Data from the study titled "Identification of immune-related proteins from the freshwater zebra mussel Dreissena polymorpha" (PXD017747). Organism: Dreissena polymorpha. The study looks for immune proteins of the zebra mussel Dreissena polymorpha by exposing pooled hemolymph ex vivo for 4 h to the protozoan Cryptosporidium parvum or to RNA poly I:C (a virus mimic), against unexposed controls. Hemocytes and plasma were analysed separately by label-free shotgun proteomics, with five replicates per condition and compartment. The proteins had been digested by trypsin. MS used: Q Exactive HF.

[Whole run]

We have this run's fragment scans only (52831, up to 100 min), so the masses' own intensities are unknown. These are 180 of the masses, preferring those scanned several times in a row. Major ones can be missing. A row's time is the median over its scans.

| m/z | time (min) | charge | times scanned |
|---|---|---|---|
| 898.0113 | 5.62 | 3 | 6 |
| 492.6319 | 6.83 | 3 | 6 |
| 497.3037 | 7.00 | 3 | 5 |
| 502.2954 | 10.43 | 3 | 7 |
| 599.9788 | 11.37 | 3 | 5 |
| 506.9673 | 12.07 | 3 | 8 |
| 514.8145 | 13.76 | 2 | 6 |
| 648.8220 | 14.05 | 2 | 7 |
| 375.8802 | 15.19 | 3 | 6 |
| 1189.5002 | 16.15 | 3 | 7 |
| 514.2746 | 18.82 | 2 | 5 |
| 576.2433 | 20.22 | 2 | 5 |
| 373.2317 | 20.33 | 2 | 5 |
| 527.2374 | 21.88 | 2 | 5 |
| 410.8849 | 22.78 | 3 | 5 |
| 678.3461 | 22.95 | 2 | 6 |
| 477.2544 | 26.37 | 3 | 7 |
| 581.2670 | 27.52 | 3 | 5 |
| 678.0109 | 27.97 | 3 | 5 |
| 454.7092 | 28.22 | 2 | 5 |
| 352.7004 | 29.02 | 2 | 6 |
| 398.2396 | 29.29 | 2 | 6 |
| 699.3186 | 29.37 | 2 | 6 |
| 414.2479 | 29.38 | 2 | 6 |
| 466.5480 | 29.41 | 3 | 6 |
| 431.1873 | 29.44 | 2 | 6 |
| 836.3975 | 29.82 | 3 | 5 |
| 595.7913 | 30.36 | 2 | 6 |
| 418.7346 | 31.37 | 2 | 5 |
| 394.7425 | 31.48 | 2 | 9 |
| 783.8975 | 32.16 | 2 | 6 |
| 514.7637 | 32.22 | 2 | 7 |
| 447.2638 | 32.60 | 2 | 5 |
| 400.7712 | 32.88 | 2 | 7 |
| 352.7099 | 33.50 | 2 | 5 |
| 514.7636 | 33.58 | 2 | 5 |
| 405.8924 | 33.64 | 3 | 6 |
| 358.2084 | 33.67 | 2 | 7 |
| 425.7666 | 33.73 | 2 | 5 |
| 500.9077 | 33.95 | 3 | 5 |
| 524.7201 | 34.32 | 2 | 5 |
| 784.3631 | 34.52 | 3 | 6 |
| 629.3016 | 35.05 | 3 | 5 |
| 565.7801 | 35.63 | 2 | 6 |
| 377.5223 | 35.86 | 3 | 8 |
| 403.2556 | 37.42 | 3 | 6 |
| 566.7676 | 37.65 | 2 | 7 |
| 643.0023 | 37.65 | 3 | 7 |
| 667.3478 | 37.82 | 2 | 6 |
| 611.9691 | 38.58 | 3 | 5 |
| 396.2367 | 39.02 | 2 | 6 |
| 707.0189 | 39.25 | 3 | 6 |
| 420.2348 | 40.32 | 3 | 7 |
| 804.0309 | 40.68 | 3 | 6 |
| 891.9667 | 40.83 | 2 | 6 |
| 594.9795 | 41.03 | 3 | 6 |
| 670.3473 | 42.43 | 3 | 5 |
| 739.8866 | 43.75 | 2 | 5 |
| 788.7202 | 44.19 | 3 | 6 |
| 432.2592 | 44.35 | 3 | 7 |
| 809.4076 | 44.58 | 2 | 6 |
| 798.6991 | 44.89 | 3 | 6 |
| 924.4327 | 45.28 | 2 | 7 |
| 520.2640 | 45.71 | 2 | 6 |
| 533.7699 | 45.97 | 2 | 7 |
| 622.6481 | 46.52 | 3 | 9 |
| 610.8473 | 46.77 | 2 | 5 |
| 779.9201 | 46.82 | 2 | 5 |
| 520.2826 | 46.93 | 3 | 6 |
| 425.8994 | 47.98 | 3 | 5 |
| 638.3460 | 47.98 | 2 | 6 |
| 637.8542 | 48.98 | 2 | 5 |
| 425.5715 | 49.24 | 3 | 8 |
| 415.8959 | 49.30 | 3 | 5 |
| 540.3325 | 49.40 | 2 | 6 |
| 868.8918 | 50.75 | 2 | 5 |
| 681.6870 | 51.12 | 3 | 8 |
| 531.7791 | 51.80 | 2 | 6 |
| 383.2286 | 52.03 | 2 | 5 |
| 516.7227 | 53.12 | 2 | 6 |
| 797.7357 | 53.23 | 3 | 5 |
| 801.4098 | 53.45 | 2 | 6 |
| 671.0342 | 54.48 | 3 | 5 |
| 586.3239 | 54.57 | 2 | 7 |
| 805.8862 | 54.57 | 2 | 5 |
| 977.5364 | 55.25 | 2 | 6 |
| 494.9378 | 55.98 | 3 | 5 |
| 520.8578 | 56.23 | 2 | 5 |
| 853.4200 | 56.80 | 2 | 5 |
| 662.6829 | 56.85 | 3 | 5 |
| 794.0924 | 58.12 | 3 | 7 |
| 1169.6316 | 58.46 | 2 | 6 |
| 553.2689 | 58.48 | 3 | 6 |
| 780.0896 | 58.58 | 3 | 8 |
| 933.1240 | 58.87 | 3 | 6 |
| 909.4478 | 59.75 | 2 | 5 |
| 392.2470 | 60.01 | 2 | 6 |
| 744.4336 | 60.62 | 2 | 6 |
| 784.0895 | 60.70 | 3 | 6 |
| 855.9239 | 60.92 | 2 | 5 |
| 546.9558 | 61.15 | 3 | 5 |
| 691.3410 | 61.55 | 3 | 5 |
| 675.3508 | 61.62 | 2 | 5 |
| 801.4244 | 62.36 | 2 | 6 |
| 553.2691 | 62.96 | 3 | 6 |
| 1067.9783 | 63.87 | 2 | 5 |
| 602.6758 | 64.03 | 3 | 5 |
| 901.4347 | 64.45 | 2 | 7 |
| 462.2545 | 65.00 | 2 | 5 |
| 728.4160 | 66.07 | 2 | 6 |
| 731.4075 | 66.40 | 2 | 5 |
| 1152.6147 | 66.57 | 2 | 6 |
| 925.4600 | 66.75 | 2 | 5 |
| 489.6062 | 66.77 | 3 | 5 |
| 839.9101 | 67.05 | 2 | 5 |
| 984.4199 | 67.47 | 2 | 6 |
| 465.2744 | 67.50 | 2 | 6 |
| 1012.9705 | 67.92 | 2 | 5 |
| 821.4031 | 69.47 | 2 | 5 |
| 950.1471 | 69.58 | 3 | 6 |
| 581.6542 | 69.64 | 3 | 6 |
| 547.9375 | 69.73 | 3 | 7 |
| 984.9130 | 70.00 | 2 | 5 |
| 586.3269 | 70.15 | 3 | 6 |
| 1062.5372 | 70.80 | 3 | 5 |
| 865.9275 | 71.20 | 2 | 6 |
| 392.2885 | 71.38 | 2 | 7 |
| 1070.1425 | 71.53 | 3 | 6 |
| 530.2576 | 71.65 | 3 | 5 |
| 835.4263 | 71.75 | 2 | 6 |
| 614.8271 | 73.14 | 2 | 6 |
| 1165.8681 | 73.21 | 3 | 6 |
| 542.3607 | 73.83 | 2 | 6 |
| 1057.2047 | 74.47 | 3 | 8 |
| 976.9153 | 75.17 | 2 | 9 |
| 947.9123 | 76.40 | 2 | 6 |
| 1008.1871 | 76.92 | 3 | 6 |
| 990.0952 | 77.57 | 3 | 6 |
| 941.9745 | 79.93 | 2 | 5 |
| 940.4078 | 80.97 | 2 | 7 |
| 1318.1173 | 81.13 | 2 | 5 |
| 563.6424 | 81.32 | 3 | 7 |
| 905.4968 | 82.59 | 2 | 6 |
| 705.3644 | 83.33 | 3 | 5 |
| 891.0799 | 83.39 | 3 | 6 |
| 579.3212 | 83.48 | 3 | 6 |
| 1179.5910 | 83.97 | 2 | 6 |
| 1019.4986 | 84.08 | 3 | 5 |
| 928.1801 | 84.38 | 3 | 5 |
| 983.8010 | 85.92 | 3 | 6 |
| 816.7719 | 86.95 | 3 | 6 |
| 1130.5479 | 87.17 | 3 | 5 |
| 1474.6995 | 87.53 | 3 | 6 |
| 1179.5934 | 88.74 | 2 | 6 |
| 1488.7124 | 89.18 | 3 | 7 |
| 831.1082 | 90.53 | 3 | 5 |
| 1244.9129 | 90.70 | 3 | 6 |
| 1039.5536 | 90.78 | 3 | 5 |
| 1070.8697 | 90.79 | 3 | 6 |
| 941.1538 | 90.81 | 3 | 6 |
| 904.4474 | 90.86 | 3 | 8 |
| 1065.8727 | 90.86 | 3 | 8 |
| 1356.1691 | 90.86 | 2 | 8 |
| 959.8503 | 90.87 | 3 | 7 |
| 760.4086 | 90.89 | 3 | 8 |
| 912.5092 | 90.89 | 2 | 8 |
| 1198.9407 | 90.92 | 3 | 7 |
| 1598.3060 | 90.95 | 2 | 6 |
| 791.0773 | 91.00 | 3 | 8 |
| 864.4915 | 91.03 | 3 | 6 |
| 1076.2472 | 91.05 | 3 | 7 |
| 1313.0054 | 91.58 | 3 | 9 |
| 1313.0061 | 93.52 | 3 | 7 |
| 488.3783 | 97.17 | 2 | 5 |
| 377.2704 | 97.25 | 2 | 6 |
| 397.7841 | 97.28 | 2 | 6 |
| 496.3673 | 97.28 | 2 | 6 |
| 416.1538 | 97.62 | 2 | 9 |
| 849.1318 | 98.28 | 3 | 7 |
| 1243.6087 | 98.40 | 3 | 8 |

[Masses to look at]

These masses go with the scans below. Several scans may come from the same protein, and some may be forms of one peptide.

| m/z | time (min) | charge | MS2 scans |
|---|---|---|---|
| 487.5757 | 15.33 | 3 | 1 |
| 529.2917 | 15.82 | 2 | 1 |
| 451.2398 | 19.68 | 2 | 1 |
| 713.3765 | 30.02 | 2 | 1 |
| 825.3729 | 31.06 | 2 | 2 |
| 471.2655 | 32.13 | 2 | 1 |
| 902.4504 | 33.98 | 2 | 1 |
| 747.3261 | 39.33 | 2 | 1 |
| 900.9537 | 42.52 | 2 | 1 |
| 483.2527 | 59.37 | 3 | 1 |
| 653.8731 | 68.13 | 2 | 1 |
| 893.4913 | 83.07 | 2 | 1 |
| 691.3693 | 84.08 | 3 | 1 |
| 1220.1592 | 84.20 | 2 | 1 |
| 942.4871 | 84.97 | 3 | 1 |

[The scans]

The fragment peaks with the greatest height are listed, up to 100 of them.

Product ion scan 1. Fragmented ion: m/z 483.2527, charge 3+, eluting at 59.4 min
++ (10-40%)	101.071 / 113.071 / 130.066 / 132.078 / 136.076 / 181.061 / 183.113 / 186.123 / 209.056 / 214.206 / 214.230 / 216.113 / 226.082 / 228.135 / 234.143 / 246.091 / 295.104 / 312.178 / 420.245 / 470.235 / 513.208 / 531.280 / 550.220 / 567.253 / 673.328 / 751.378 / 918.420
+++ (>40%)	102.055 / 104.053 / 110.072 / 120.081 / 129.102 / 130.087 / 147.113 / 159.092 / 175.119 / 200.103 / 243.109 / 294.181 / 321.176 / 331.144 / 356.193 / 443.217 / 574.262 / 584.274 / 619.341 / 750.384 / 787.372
Plausible peptides:
1) NQLNNIMAQVSSK with an M+1 precursor (almost certain)
Ion assignments: y1+ 147.113 | y2+ 234.143 | y3+ 321.176 | y4+ 420.245 | y6+ 619.341 | y7+ 750.384 | b2+ 243.109 | b3+ 356.193 | b4+ 470.235 | b5+ 584.274 | y1-H2O+ 129.102 | y1-NH3+ 130.087 | y5-NH3+ 531.280 | b2-NH3+ 226.082 | b5-NH3+ 567.253 | internal MAQ 331.144 | Q immonium 101.071 | M immonium 104.053

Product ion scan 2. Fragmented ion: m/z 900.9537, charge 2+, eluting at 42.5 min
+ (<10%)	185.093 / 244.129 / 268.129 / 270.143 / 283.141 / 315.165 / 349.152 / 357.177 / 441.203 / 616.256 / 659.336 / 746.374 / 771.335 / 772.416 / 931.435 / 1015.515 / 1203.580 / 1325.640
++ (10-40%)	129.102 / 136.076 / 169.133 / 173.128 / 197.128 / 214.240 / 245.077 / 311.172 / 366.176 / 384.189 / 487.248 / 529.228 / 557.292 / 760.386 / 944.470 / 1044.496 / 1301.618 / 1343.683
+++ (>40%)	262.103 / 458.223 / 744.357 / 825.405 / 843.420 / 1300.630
Plausible peptides:
1) VSIGGSPSTAGDSKVPVNE (highly likely)
Ion assignments: y2+ 262.103 | y4+ 458.223 | y5+ 557.292 | y7+ 772.416 | y9+ 944.470 | y10+ 1015.515 | y12+ 1203.580 | y13+ 1300.630 | b15+ 1343.683 | y2-NH3+ 245.077 | y4-NH3+ 441.203 | internal PVN 311.172 | internal SIGG 315.165 | internal PSTA 357.177 | internal PSTAGD 529.228

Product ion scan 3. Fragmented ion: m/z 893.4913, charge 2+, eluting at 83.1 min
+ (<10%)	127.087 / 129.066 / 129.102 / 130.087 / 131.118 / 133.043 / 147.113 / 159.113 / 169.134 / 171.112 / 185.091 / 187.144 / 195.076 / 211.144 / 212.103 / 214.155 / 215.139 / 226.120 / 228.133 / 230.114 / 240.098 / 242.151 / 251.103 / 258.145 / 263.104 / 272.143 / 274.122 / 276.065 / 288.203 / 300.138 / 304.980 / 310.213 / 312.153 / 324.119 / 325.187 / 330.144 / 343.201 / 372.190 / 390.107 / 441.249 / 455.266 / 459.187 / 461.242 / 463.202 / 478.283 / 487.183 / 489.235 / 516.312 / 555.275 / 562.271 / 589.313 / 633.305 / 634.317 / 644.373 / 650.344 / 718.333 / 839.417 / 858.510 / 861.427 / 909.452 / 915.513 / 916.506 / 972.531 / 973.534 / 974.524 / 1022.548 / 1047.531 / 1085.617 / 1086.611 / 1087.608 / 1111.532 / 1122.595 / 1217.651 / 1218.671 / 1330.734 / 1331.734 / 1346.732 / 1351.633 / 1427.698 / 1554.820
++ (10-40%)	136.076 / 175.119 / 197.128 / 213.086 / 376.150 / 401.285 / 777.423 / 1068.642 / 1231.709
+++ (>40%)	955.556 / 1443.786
Plausible peptides:
1) ITQPDYLPTLQDILR (almost certain)
Ion assignments: y1+ 175.119 | y2+ 288.203 | y3+ 401.285 | y4+ 516.312 | y5+ 644.373 | y7+ 858.510 | y8+ 955.556 | y8++ 478.283 | y9+ 1068.642 | y10+ 1231.709 | y11+ 1346.732 | y12+ 1443.786 | b2+ 215.139 | b3+ 343.201 | b5+ 555.275 | b6+ 718.333 | y13-NH3+ 1554.820 | y13-H2O++ 777.423 | b2-H2O+ 197.128 | b3-H2O+ 325.187 | a2+ 187.144 | internal PD-CO 185.091 | internal LP 211.144 | internal TQ-H2O 212.103 | internal PD 213.086 | internal LQ-CO 214.155 | internal QP 226.120 | internal TQ 230.114 | internal LQ 242.151 | internal PDY 376.150 | internal PDYL 489.235 | Y immonium 136.076

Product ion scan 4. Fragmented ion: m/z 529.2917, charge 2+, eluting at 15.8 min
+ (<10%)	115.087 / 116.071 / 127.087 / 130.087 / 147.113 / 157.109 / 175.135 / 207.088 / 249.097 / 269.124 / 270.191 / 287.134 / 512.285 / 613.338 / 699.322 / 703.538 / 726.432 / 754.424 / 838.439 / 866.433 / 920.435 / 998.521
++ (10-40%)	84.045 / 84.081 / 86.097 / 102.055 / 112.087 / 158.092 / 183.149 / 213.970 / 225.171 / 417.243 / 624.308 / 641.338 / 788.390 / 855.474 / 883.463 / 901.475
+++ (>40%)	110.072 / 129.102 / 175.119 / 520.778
Plausible peptides:
1) RINQEIER (almost certain)
Ion assignments: y1+ 175.119 | y3+ 417.243 | y6+ 788.390 | y7+ 901.475 | b2+ 270.191 | b5+ 641.338 | b6+ 754.424 | b7+ 883.463 | y1-H2O+ 157.109 | y1-NH3+ 158.092 | y2-NH3+ 287.134 | b5-NH3+ 624.308 | b7-NH3+ 866.433 | a5+ 613.338 | a7+ 855.474 | p-NH3++ 520.778 | E-H2O immonium 84.045 | L/I immonium 86.097 | E immonium 102.055 | R-NH3 immonium 112.087

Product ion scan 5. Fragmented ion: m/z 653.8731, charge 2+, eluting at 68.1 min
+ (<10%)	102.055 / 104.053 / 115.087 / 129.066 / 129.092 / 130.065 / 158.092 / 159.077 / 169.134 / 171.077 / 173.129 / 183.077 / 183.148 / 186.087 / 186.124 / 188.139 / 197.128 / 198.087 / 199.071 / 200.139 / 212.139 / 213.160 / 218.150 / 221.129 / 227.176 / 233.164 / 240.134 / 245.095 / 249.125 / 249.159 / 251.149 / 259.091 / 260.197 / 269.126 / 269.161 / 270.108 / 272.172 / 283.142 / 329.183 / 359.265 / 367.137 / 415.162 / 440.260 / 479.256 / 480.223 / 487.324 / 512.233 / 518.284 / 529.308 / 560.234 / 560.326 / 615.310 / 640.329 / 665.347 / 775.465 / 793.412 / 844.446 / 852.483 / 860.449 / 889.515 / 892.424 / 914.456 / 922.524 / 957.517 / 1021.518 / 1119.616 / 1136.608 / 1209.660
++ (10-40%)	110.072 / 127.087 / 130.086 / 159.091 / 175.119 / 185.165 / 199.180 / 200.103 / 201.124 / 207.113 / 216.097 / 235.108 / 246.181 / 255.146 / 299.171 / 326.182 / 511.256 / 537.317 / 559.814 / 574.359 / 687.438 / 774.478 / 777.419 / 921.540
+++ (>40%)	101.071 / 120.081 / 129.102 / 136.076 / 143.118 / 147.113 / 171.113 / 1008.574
Plausible peptides:
1) VAQSFSLSQLVK (almost certain)
Ion assignments: y1+ 147.113 | y2+ 246.181 | y3+ 359.265 | y4+ 487.324 | y5+ 574.359 | y6+ 687.438 | y7+ 774.478 | y8+ 921.540 | y9+ 1008.574 | b2+ 171.113 | b3+ 299.171 | y1-H2O+ 129.102 | y1-NH3+ 130.086 | y10-H2O++ 559.814 | a2+ 143.118 | internal LSQ 329.183 | Q immonium 101.071 | F immonium 120.081

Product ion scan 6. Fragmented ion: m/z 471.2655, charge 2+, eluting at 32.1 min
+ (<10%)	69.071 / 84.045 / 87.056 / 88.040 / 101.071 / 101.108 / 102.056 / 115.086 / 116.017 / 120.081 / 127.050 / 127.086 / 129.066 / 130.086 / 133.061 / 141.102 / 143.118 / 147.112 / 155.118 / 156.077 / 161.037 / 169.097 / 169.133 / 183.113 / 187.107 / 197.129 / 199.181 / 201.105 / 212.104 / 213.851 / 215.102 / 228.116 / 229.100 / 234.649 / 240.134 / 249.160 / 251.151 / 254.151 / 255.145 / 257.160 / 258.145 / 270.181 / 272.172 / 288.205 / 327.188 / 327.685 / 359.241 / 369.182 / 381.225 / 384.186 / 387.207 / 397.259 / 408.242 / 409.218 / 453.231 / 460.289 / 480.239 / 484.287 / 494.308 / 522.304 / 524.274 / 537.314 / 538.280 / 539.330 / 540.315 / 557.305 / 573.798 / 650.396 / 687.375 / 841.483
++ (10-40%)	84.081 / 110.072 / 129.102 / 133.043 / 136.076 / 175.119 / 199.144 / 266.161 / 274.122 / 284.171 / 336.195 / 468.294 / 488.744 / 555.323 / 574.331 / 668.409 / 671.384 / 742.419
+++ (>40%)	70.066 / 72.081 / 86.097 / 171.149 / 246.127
Plausible peptides:
1) C(+57.02)IIASLHK (almost certain)
Ion assignments: y1+ 147.112 | y2+ 284.171 | y3+ 397.259 | y4+ 484.287 | y5+ 555.323 | y6+ 668.409 | b2+ 274.122 | b3+ 387.207 | y1-H2O+ 129.102 | y1-NH3+ 130.086 | y2-H2O+ 266.161 | y5-H2O+ 537.314 | y6-H2O+ 650.396 | a1+ 133.043 | a2+ 246.127 | internal ASLH 409.218 | K-NH3 immonium 84.081 | L/I immonium 86.097 | K immonium 101.108 | H immonium 110.072
Apparently also in the isolation window: VVAPNTALR, 2+, precursor 470.78. Ions: y1+ 175.119 | b2+ 199.144 | b3+ 270.181 | y2+ 288.205 | y3+ 359.241 | y4+ 460.289 | y5+ 574.331 | y6+ 671.384 | y7+ 742.419

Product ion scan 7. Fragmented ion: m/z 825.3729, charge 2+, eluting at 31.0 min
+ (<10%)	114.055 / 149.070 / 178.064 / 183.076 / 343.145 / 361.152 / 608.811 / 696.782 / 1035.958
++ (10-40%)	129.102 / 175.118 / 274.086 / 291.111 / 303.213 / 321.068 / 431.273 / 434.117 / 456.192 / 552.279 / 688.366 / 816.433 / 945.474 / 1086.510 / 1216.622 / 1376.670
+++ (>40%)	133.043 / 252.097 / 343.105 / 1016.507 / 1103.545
Plausible peptides:
1) (+42.01)-AC(+57.02)C(+57.02)LSAEQQEQKR (almost certain)
Ion assignments: y1+ 175.118 | y2+ 303.213 | y3+ 431.273 | y5+ 688.366 | y6+ 816.433 | y7+ 945.474 | y8+ 1016.507 | y9+ 1103.545 | y9++ 552.279 | y10+ 1216.622 | y10++ 608.811 | y11+ 1376.670 | b1+ 114.055 | b2+ 274.086 | b3+ 434.117 | y9-NH3+ 1086.510 | internal C(+57.02)C(+57.02) 321.068 | internal C(+57.02)LS-H2O 343.145 | internal C(+57.02)LS 361.152 | C(cam) immonium 133.043

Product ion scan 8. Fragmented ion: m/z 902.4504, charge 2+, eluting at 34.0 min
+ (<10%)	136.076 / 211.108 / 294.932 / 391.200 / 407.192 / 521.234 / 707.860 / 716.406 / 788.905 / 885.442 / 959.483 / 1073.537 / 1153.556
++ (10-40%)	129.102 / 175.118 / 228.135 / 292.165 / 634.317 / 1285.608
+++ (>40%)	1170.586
Plausible peptides:
1) INYKDPNNEGNASLVR (almost certain)
Ion assignments: y1+ 175.118 | y7+ 716.406 | y9+ 959.483 | y10+ 1073.537 | y11+ 1170.586 | y12+ 1285.608 | y14++ 788.905 | b2+ 228.135 | b3+ 391.200 | b5+ 634.317 | y11-NH3+ 1153.556 | b2-NH3+ 211.108 | internal YK 292.165 | internal YKD 407.192 | internal NYKD 521.234 | Y immonium 136.076

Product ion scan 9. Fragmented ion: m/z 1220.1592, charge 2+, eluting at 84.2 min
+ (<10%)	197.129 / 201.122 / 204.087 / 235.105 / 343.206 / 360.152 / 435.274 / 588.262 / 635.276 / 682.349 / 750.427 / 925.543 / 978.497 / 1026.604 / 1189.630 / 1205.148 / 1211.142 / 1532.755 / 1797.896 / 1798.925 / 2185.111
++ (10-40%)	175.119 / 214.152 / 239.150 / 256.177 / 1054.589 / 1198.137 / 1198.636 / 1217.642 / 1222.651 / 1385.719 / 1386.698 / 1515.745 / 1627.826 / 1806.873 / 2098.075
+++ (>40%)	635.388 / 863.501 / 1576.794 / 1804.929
Plausible peptides:
1) VRSPTTGIIEYPFDLDSIIFR (highly likely)
Ion assignments: y1+ 175.119 | y3+ 435.274 | y5+ 635.388 | y6+ 750.427 | y7+ 863.501 | y10+ 1222.651 | y11+ 1385.719 | y13+ 1627.826 | b2+ 256.177 | b3+ 343.206 | b9+ 925.543 | b10+ 1054.589 | b11+ 1217.642 | b14+ 1576.794 | b16+ 1804.929 | b2-NH3+ 239.150 | b7-NH3+ 682.349 | p-H2O++ 1211.142 | internal SI 201.122

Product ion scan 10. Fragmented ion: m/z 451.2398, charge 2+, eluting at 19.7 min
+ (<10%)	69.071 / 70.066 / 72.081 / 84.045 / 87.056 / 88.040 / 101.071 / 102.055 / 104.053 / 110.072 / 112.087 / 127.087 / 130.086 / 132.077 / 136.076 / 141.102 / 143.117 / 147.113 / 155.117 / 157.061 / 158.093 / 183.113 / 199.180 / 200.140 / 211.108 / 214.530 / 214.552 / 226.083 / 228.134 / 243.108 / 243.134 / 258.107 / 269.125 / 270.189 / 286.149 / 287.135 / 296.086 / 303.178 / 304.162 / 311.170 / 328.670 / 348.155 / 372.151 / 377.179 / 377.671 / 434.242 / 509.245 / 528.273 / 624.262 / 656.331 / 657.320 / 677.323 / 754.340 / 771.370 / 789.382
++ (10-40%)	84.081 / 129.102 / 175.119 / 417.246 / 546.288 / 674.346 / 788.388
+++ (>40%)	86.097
Compared with scan 4, this peptide measures about 156.10 Da lighter. The peaks in common include scan 4's y1+, y3+ and y6+.
Plausible peptides:
1) INQEIER (almost certain)
Ion assignments: y1+ 175.119 | y2+ 304.162 | y3+ 417.246 | y4+ 546.288 | y5+ 674.346 | y6+ 788.388 | b2+ 228.134 | y1-NH3+ 158.093 | y2-H2O+ 286.149 | y2-NH3+ 287.135 | y4-H2O+ 528.273 | y5-H2O+ 656.331 | y5-NH3+ 657.320 | y5-H2O++ 328.670 | y6-NH3+ 771.370 | b2-NH3+ 211.108 | a2+ 200.140 | internal NQ 243.108 | internal EI 243.134 | internal QE 258.107 | internal NQE 372.151 | E-H2O immonium 84.045 | L/I immonium 86.097 | N immonium 87.056 | Q immonium 101.071 | E immonium 102.055 | R-NH3 immonium 112.087

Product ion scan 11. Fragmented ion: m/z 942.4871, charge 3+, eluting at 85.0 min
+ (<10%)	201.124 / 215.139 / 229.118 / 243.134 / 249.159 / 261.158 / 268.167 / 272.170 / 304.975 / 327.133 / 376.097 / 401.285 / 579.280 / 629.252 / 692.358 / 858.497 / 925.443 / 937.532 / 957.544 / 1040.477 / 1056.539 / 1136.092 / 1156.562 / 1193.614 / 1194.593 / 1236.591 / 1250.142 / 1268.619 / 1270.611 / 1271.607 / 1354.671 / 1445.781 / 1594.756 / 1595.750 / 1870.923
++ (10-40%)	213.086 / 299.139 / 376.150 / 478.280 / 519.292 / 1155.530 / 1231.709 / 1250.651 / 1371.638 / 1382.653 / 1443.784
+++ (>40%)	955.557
Relative to scan 3, this peptide measures about 1039.47 Da heavier. Shared peaks include that scan's y3+, y7+, y8+, y8++, y10+ and y12+. Shifted by that mass: that scan's b3+ to 1382.653 (b11+ here), b5+ to 1594.756 (b13+ here).
Plausible peptides:
1) YYLDDVDRITQPDYLPTLQDILR (highly likely)
Ion assignments: y3+ 401.285 | y7+ 858.497 | y8+ 955.557 | y8++ 478.280 | y10+ 1231.709 | y12+ 1443.784 | y19++ 1136.092 | y20++ 1193.614 | y21++ 1250.142 | b2+ 327.133 | b8+ 1040.477 | b11+ 1382.653 | b13+ 1594.756 | b15+ 1870.923 | y8-H2O+ 937.532 | b10-H2O+ 1236.591 | a2+ 299.139 | internal LD-CO 201.124 | internal PD 213.086 | internal IT 215.139 | internal LD 229.118 | internal PDY 376.150 | y21++ M+1 1250.651 | b13+ M+1 1595.750

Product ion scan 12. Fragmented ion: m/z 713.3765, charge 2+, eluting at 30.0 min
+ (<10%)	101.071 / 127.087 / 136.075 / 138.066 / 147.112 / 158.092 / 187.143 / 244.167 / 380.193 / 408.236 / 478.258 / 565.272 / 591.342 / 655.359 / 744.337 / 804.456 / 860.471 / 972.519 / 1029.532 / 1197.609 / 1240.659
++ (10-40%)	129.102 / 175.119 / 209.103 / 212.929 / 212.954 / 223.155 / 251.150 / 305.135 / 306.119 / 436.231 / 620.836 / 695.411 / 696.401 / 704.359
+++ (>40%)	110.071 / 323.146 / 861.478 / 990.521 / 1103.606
Plausible peptides:
1) NAHLEGNVITTTR (almost certain)
Ion assignments: y1+ 175.119 | y4+ 478.258 | y5+ 591.342 | y7+ 804.456 | y8+ 861.478 | y9+ 990.521 | y10+ 1103.606 | y11+ 1240.659 | y11++ 620.836 | b3+ 323.146 | b4+ 436.231 | b5+ 565.272 | y9-H2O+ 972.519 | b3-H2O+ 305.135 | b3-NH3+ 306.119 | a2+ 158.092 | a4+ 408.236 | internal AH 209.103 | internal HL-CO 223.155 | internal HL 251.150 | internal HLE 380.193 | H immonium 110.071

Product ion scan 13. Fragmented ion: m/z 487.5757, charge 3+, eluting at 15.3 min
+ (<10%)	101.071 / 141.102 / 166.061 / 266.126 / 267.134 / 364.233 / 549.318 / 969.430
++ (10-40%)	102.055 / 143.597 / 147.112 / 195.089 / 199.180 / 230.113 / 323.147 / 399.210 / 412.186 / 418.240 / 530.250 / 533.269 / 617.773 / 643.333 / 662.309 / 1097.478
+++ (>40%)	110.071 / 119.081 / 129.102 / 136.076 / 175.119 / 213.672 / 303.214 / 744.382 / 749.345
Plausible peptides:
1) IIHGAGYSEDDKR (almost certain)
Ion assignments: y1+ 175.119 | y2+ 303.214 | y3+ 418.240 | y4+ 533.269 | y4++ 267.134 | y5+ 662.309 | y6+ 749.345 | y8+ 969.430 | y10+ 1097.478 | y11++ 617.773 | y11+++ 412.186 | b3+ 364.233 | b6+ 549.318 | y2-NH3++ 143.597 | y5-NH3++ 323.147 | a2+ 199.180 | internal HG 195.089 | internal HGA 266.126 | E immonium 102.055 | H immonium 110.071 | Y immonium 136.076

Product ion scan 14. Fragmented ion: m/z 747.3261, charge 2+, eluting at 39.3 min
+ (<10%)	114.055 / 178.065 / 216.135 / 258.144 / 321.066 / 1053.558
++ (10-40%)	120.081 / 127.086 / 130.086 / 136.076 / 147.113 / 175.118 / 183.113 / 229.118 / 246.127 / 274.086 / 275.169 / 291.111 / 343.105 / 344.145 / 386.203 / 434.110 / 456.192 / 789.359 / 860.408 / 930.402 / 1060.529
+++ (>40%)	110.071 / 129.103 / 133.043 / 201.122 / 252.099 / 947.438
Relative to scan 7, the neutral mass is about 156.09 Da lighter. Shared peaks include that scan's b1+, b2+ and b3+. Shifted by that mass: that scan's y8+ to 860.408 (y7+ here), y9+ to 947.438 (y8+ here), y10+ to 1060.529 (y9+ here).
Plausible peptides:
1) (+42.01)-AC(+57.02)C(+57.02)LSAEQQEQK (highly likely)
Ion assignments: y1+ 147.113 | y2+ 275.169 | y6+ 789.359 | y7+ 860.408 | y8+ 947.438 | y9+ 1060.529 | b1+ 114.055 | b2+ 274.086 | b3+ 434.110 | y1-H2O+ 129.103 | y1-NH3+ 130.086 | y2-NH3+ 258.144 | y3-H2O+ 386.203 | y8-NH3+ 930.402 | C(cam) immonium 133.043

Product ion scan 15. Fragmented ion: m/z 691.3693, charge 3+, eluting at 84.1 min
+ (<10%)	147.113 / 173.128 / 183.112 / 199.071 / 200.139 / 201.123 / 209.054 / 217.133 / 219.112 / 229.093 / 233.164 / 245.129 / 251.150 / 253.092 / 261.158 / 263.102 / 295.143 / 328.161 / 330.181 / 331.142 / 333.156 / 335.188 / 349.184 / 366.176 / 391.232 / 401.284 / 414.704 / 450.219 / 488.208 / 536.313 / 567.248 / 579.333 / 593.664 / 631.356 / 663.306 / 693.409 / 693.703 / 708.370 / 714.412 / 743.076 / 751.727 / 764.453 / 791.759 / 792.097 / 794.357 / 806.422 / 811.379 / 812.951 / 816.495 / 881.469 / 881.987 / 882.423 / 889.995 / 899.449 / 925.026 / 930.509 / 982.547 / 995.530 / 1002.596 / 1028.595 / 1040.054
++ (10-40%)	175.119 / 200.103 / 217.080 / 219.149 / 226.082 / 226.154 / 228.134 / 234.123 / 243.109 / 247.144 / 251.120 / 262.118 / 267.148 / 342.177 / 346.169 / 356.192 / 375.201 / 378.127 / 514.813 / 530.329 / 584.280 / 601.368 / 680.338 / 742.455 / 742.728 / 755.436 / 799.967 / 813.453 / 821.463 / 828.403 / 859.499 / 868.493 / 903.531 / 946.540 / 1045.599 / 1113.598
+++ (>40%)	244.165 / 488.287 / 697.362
Plausible peptides:
1) NQLNNIMAQVSSK(+43.01)IPFPK (highly likely)
Ion assignments: y1+ 147.113 | y2+ 244.165 | y3+ 391.232 | y4+ 488.287 | y5+ 601.368 | y7+ 859.499 | y8+ 946.540 | y9+ 1045.599 | b2+ 243.109 | b3+ 356.192 | b5+ 584.280 | b6+ 697.362 | b7+ 828.403 | b8+ 899.449 | y2-H2O+ 226.154 | y6-NH3+ 755.436 | b2-NH3+ 226.082 | b5-NH3+ 567.248 | b6-NH3+ 680.338 | b7-NH3+ 811.379 | b8-NH3+ 882.423 | internal SSK(+43.01)-H2O 328.161 | internal MAQ 331.142 | internal LNN 342.177 | internal SSK(+43.01) 346.169

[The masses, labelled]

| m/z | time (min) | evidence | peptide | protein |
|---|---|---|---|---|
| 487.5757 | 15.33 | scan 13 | IIHGAGYSEDDKR | Guanine nucleotide-binding protein subunit alpha (A0A9D4LWJ1) |
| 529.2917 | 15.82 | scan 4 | RINQEIER | Guanine nucleotide-binding protein subunit alpha (A0A9D4LWJ1) |
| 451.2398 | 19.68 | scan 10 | INQEIER | Guanine nucleotide-binding protein subunit alpha (A0A9D4LWJ1) |
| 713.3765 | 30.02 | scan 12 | NAHLEGNVITTTR | 3'(2'),5'-bisphosphate nucleotidase 1 (A0A9D4L9D6) |
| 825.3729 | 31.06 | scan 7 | (+42.01)-AC(+57.02)C(+57.02)LSAEQQEQKR | Guanine nucleotide-binding protein subunit alpha (A0A9D4LWJ1) |
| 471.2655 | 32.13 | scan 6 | C(+57.02)IIASLHK | 3'(2'),5'-bisphosphate nucleotidase 1 (A0A9D4L9D6) |
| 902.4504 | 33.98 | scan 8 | INYKDPNNEGNASLVR | Guanine nucleotide-binding protein subunit alpha (A0A9D4LWJ1) |
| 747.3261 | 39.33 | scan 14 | (+42.01)-AC(+57.02)C(+57.02)LSAEQQEQK | Guanine nucleotide-binding protein subunit alpha (A0A9D4LWJ1) |
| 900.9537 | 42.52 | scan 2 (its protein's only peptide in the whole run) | VSIGGSPSTAGDSKVPVNE | Uncharacterized protein (A0A9D4J6Q1) (rests on one peptide) |
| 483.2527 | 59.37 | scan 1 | NQLNNIMAQVSSK with an M+1 precursor | Reticulon-like protein (A0A9D4L6V8) |
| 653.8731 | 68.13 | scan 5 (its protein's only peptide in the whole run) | VAQSFSLSQLVK | sphingomyelin phosphodiesterase (A0A9D4HR82) (rests on one peptide) |
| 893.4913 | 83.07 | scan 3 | ITQPDYLPTLQDILR | Guanine nucleotide-binding protein subunit alpha (A0A9D4LWJ1) |
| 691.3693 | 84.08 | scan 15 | NQLNNIMAQVSSK(+43.01)IPFPK | Reticulon-like protein (A0A9D4L6V8) |
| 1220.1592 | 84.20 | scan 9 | VRSPTTGIIEYPFDLDSIIFR | Guanine nucleotide-binding protein subunit alpha (A0A9D4LWJ1) |
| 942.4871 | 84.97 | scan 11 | YYLDDVDRITQPDYLPTLQDILR | Guanine nucleotide-binding protein subunit alpha (A0A9D4LWJ1) |

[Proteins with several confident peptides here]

- Scans 1 and 15: 2 peptides of Reticulon-like protein (DPMN_095637, A0A9D4L6V8). These scans cover residues 314-331 of its 337 residues.
- Scans 3, 4, 7, 8, 9, 10, 11, 13 and 14: 9 peptides of Guanine nucleotide-binding protein subunit alpha (DPMN_029483, A0A9D4LWJ1). These scans cover residues 2-21, 55-67, 93-108 and 155-198 of its 355 residues.
- Scans 6 and 12: 2 peptides of 3'(2'),5'-bisphosphate nucleotidase 1 (DPMN_095402, A0A9D4L9D6). These scans cover residues 59-66 and 186-198 of its 372 residues.